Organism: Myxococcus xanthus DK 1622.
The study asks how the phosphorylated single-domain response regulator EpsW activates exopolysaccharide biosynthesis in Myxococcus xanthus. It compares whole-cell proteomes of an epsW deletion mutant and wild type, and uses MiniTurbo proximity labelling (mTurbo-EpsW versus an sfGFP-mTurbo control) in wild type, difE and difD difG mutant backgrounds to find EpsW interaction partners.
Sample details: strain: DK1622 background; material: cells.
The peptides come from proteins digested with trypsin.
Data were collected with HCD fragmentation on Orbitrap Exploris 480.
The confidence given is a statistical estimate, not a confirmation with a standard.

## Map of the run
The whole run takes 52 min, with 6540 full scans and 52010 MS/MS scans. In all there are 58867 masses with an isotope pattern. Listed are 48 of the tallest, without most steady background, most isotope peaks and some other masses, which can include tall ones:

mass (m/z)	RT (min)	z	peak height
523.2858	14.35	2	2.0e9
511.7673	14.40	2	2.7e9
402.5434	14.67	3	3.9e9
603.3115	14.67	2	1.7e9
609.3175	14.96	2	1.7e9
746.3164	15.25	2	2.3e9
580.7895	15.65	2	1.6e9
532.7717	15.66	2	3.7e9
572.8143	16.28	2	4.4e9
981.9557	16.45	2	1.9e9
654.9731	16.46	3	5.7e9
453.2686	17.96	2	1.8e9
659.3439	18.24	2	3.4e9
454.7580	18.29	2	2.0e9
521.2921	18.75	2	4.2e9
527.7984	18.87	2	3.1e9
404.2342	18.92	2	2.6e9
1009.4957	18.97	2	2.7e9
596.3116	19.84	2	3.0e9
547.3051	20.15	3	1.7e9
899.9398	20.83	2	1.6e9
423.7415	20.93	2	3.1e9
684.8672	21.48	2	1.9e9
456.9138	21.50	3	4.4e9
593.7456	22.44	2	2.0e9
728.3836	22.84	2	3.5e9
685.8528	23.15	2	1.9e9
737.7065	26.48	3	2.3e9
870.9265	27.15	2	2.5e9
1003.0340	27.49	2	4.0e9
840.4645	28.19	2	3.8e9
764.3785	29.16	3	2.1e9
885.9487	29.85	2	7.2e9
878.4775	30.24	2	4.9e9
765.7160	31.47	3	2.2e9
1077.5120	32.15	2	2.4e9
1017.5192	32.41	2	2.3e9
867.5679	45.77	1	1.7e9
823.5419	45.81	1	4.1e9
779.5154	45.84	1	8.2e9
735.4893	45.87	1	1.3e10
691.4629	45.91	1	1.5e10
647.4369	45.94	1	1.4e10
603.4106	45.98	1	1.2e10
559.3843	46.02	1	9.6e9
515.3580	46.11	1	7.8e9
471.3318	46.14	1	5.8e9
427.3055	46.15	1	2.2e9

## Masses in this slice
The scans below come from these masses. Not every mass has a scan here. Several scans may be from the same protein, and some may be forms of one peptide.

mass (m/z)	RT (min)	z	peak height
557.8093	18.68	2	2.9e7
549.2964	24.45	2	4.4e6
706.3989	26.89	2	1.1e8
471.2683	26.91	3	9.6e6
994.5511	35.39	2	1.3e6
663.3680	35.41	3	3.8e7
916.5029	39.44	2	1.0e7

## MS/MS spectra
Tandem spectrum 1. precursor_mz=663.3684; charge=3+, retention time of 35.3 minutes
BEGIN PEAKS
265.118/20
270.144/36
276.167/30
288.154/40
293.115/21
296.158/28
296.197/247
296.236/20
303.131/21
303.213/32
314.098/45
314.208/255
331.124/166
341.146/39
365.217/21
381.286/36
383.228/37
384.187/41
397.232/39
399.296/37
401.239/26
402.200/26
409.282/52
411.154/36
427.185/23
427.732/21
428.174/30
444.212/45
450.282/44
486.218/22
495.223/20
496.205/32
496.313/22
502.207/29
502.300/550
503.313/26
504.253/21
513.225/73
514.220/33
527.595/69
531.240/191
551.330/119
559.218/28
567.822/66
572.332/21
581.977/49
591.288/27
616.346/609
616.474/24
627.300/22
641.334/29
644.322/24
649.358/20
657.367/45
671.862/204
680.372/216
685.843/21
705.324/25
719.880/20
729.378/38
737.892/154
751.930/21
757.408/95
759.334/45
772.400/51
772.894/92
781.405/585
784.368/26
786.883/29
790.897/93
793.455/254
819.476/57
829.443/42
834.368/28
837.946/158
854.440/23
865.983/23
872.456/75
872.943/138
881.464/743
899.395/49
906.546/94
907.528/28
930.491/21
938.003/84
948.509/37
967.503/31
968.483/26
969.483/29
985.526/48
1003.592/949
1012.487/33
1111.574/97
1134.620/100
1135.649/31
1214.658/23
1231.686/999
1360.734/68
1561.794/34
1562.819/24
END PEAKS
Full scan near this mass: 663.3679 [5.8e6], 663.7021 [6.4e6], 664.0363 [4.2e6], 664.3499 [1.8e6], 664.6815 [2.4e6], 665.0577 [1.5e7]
Shortlist: {"LLSLSNEPMPLLETFKR": "99%"}
Peaks accounted for: 303.213 -> y2, 450.282 -> y3, 551.330 -> y4, 276.167 -> y4++, 680.372 -> y5, 793.455 -> y6, 397.232 -> y6++, 906.546 -> y7, 1003.592 -> y8, 502.300 -> y8++, 567.822 -> y9++, 1231.686 -> y10, 616.346 -> y10++, 1360.734 -> y11, 737.892 -> y12++, 1561.794 -> y13, 781.405 -> y13++, 837.946 -> y14++, 881.464 -> y15++, 938.003 -> y16++, 314.208 -> b3, 757.408 -> b7, 1214.658 -> y10-NH3, 671.862 -> y11-H2O++, 729.378 -> y12-NH3++, 772.400 -> y13-H2O++, 772.894 -> y13-NH3++, 872.456 -> y15-H2O++, 872.943 -> y15-NH3++, 296.197 -> b3-H2O, 409.282 -> b4-H2O, 496.313 -> b5-H2O, 968.483 -> b9-NH3, 657.367 -> precursor-H2O+++, 270.144 -> internal SLS-H2O, 288.154 -> internal SLS, 331.124 -> internal SNE, 341.146 -> internal NEP, 401.239 -> internal LSLS, 402.200 -> internal SLSN, 428.174 -> internal SNEP, 969.483 -> b9-NH3 iso1

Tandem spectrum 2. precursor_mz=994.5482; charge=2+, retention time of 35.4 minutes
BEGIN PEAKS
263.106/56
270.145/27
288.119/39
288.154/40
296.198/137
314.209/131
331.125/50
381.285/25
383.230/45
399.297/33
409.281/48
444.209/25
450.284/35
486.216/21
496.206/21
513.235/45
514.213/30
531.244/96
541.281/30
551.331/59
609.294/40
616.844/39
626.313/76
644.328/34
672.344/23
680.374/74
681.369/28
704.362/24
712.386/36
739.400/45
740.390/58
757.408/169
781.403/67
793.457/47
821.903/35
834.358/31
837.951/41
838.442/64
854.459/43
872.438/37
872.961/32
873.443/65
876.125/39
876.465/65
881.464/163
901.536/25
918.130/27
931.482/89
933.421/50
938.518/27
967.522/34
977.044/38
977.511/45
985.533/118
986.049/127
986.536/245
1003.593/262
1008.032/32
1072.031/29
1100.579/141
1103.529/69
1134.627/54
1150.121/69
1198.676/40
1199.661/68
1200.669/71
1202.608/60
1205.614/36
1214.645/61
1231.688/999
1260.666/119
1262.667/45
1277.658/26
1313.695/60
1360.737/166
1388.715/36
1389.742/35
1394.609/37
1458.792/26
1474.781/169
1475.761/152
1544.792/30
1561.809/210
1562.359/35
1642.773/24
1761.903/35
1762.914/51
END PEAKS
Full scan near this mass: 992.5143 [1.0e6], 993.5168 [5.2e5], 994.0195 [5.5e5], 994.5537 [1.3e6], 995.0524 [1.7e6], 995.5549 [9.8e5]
Same neutral mass as scan 1, at another charge and at about the same time. Shared peaks include scan 1's y6, y8, y10, y11, y13, y13++, y14++ and y15++.
Shortlist: {"LLSLSNEPMPLLETFKR": "99%"}
Peaks accounted for: 450.284 -> y3, 551.331 -> y4, 680.374 -> y5, 793.457 -> y6, 1003.593 -> y8, 1134.627 -> y9, 1231.688 -> y10, 1360.737 -> y11, 1474.781 -> y12, 1561.809 -> y13, 781.403 -> y13++, 837.951 -> y14++, 1761.903 -> y15, 881.464 -> y15++, 314.209 -> b3, 757.408 -> b7, 854.459 -> b8, 1544.792 -> y13-NH3, 872.961 -> y15-NH3++, 296.198 -> b3-H2O, 409.281 -> b4-H2O, 739.400 -> b7-H2O, 740.390 -> b7-NH3, 985.533 -> precursor-H2O++, 986.049 -> precursor-NH3++, 270.145 -> internal SLS-H2O, 288.154 -> internal SLS, 331.125 -> internal SNE, 444.209 -> internal LSNE, 681.369 -> internal PMPLLE, 1762.914 -> y15 iso1

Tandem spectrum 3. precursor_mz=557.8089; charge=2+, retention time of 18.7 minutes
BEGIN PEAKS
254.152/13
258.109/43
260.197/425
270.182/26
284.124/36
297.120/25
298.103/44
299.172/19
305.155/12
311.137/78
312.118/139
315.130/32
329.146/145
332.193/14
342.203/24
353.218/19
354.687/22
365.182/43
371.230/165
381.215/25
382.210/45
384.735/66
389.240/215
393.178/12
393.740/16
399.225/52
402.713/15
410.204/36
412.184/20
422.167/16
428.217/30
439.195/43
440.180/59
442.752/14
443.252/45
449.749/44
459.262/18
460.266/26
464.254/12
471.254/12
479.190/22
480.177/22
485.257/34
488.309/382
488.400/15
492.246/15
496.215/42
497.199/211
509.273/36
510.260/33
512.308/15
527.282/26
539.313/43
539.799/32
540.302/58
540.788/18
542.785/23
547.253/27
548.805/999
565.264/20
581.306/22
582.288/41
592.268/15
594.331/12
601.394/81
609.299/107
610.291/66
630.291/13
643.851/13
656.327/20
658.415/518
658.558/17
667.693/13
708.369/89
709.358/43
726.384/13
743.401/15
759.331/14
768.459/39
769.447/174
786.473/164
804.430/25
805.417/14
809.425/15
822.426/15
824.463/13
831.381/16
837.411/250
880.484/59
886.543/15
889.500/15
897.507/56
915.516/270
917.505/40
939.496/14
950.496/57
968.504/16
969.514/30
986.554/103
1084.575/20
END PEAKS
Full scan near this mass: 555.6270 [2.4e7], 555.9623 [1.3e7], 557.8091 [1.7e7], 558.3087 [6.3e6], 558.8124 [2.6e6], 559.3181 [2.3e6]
Shortlist: {"QAEQGIVELK": "99%"}
Peaks accounted for: 260.197 -> y2, 389.240 -> y3, 488.309 -> y4, 601.394 -> y5, 658.415 -> y6, 786.473 -> y7, 393.740 -> y7++, 915.516 -> y8, 986.554 -> y9, 329.146 -> b3, 726.384 -> b7, 968.504 -> b9, 371.230 -> y3-H2O, 768.459 -> y7-H2O, 769.447 -> y7-NH3, 384.735 -> y7-H2O++, 897.507 -> y8-H2O, 449.749 -> y8-NH3++, 311.137 -> b3-H2O, 312.118 -> b3-NH3, 439.195 -> b4-H2O, 440.180 -> b4-NH3, 496.215 -> b5-H2O, 497.199 -> b5-NH3, 609.299 -> b6-H2O, 708.369 -> b7-H2O, 709.358 -> b7-NH3, 837.411 -> b8-H2O, 950.496 -> b9-H2O, 548.805 -> precursor-H2O++, 258.109 -> internal EQ, 270.182 -> internal GIV, 297.120 -> internal EQG-H2O, 299.172 -> internal QGI, 315.130 -> internal EQG, 342.203 -> internal IVE, 399.225 -> internal GIVE, 428.217 -> internal EQGI

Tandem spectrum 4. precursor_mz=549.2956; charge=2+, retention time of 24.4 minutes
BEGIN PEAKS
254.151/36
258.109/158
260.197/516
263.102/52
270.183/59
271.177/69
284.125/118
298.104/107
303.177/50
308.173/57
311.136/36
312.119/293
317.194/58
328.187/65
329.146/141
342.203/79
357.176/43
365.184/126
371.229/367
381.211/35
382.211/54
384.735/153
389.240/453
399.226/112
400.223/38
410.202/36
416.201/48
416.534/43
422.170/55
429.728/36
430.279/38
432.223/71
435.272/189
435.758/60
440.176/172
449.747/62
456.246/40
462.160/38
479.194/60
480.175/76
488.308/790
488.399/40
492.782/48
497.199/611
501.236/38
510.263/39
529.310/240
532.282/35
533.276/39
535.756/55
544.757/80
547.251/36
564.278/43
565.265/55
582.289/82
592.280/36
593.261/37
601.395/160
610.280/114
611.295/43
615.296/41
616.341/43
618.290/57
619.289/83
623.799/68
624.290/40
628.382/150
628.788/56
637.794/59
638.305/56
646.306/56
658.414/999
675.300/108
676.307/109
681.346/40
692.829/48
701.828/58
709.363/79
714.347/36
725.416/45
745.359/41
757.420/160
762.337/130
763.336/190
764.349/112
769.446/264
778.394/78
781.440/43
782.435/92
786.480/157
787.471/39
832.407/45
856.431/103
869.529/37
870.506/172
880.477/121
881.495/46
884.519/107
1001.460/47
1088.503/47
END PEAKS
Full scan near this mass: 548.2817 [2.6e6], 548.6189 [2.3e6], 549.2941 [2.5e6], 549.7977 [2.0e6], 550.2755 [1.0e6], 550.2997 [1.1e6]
Compared with scan 3, the neutral mass is about 17.03 Da lighter. Recurring here: scan 3's y2, y3, y4, y5, y6 and y7. Shifted by that mass: scan 3's b3 to 312.119.
Shortlist: {"(-17.03)-QAEQGIVELK": "99%"}
Peaks accounted for: 260.197 -> y2, 389.240 -> y3, 488.308 -> y4, 601.395 -> y5, 658.414 -> y6, 786.480 -> y7, 312.119 -> b3, 440.176 -> b4, 497.199 -> b5, 610.280 -> b6, 371.229 -> y3-H2O, 769.446 -> y7-NH3, 384.735 -> y7-H2O++, 449.747 -> y8-NH3++, 422.170 -> b4-H2O, 479.194 -> b5-H2O, 480.175 -> b5-NH3, 593.261 -> b6-NH3, 284.125 -> a3, 582.289 -> a6, 258.109 -> internal EQ, 270.183 -> internal GIV, 311.136 -> internal AEQ-H2O, 329.146 -> internal AEQ, 342.203 -> internal IVE, 399.226 -> internal GIVE

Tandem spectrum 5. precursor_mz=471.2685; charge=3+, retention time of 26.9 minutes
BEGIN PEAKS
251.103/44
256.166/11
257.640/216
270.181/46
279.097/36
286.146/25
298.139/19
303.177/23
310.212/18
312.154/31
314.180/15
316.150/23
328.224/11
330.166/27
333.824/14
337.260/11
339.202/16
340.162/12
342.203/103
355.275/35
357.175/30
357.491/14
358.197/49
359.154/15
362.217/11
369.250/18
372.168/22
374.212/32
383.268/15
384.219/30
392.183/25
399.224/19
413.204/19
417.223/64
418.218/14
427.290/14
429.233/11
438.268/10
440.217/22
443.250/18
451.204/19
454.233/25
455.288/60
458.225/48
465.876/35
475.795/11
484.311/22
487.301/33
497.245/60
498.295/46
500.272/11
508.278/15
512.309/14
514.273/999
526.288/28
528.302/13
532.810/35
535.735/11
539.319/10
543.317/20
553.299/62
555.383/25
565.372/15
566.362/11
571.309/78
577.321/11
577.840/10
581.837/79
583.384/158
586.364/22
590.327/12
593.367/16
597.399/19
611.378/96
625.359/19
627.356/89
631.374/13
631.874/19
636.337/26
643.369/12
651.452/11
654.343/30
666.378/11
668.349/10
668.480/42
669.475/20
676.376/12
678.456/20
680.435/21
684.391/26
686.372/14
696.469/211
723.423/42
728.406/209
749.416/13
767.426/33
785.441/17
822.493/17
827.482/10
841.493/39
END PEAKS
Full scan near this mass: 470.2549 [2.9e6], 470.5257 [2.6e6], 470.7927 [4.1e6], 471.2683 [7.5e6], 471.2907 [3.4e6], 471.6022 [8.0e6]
Shortlist: {"AAVDTLITIPNQR": "99%"}
Peaks accounted for: 303.177 -> y2, 417.223 -> y3, 514.273 -> y4, 257.640 -> y4++, 627.356 -> y5, 314.180 -> y5++, 728.406 -> y6, 841.493 -> y7, 357.175 -> b4, 458.225 -> b5, 571.309 -> b6, 684.391 -> b7, 785.441 -> b8, 286.146 -> y2-NH3, 497.245 -> y4-NH3, 577.321 -> y10-NH3++, 440.217 -> b5-H2O, 553.299 -> b6-H2O, 666.378 -> b7-H2O, 767.426 -> b8-H2O, 543.317 -> a6, 298.139 -> internal VDT-H2O, 310.212 -> internal TLI-H2O, 312.154 -> internal DTL-H2O, 316.150 -> internal VDT, 328.224 -> internal TLI, 330.166 -> internal DTL, 340.162 -> internal PNQ, 429.233 -> internal VDTL, 443.250 -> internal DTLI
Probable second peptide in the scan: LLDYIVPDKVHVIAAGR/4 at m/z 470.53, with 342.203 -> b3, 374.212 -> y4, 487.301 -> y5, 586.364 -> y6, 723.423 -> y7, 822.493 -> y8

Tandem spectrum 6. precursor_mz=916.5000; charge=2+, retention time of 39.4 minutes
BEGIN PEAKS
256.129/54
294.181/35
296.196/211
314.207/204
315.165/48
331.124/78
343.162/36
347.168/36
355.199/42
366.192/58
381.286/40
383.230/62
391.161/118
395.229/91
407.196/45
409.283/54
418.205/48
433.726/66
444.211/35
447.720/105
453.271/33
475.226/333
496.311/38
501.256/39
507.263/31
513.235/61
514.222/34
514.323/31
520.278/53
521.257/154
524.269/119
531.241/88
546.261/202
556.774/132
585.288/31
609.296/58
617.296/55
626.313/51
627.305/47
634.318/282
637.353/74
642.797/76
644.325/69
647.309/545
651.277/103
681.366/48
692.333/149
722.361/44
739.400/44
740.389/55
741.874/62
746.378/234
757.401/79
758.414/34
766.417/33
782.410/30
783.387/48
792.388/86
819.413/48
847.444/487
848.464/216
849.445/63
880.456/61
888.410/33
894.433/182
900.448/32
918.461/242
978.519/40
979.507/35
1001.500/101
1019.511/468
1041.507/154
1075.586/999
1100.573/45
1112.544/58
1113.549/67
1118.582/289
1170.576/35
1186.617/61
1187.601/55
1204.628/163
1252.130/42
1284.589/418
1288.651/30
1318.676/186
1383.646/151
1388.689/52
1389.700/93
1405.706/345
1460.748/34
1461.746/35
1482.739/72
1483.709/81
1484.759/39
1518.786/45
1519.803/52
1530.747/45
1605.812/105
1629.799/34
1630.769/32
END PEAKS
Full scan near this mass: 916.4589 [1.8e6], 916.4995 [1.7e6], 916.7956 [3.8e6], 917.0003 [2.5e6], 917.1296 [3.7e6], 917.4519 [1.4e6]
Against scan 2, this peptide measures about 156.10 Da lighter. Shared peaks include scan 2's b3 and b7. Moved by the same mass: scan 2's y3 to 294.181 (y2 here), y4 to 395.229 (y3 here), y5 to 524.269 (y4 here), y6 to 637.353 (y5 here), y10 to 1075.586 (y9 here).
Shortlist: {"LLSLSNEPMPLLETFK": "99%"}
Peaks accounted for: 294.181 -> y2, 395.229 -> y3, 524.269 -> y4, 637.353 -> y5, 1075.586 -> y9, 1204.628 -> y10, 1318.676 -> y11, 1405.706 -> y12, 1518.786 -> y13, 1605.812 -> y14, 314.207 -> b3, 514.323 -> b5, 757.401 -> b7, 1186.617 -> y10-H2O, 1187.601 -> y10-NH3, 1388.689 -> y12-NH3, 296.196 -> b3-H2O, 409.283 -> b4-H2O, 496.311 -> b5-H2O, 739.400 -> b7-H2O, 740.389 -> b7-NH3, 315.165 -> internal LSN, 331.124 -> internal SNE, 444.211 -> internal LSNE, 453.271 -> internal PLLE, 681.366 -> internal PMPLLE

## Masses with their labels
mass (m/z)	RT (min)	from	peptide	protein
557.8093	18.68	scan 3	QAEQGIVELK	ftsZ
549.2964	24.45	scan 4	(-17.03)-QAEQGIVELK	ftsZ
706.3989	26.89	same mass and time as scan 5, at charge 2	AAVDTLITIPNQR	ftsZ
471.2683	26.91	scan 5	AAVDTLITIPNQR	ftsZ
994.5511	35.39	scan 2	LLSLSNEPMPLLETFKR	ftsZ
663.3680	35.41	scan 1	LLSLSNEPMPLLETFKR	ftsZ
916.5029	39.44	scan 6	LLSLSNEPMPLLETFK	ftsZ

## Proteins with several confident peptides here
- Scans 1, 2, 3, 4, 5 and 6: 4 peptides of Cell division protein FtsZ (ftsZ, Q1D0T7). These scans cover residues 145-184 of its 405 residues.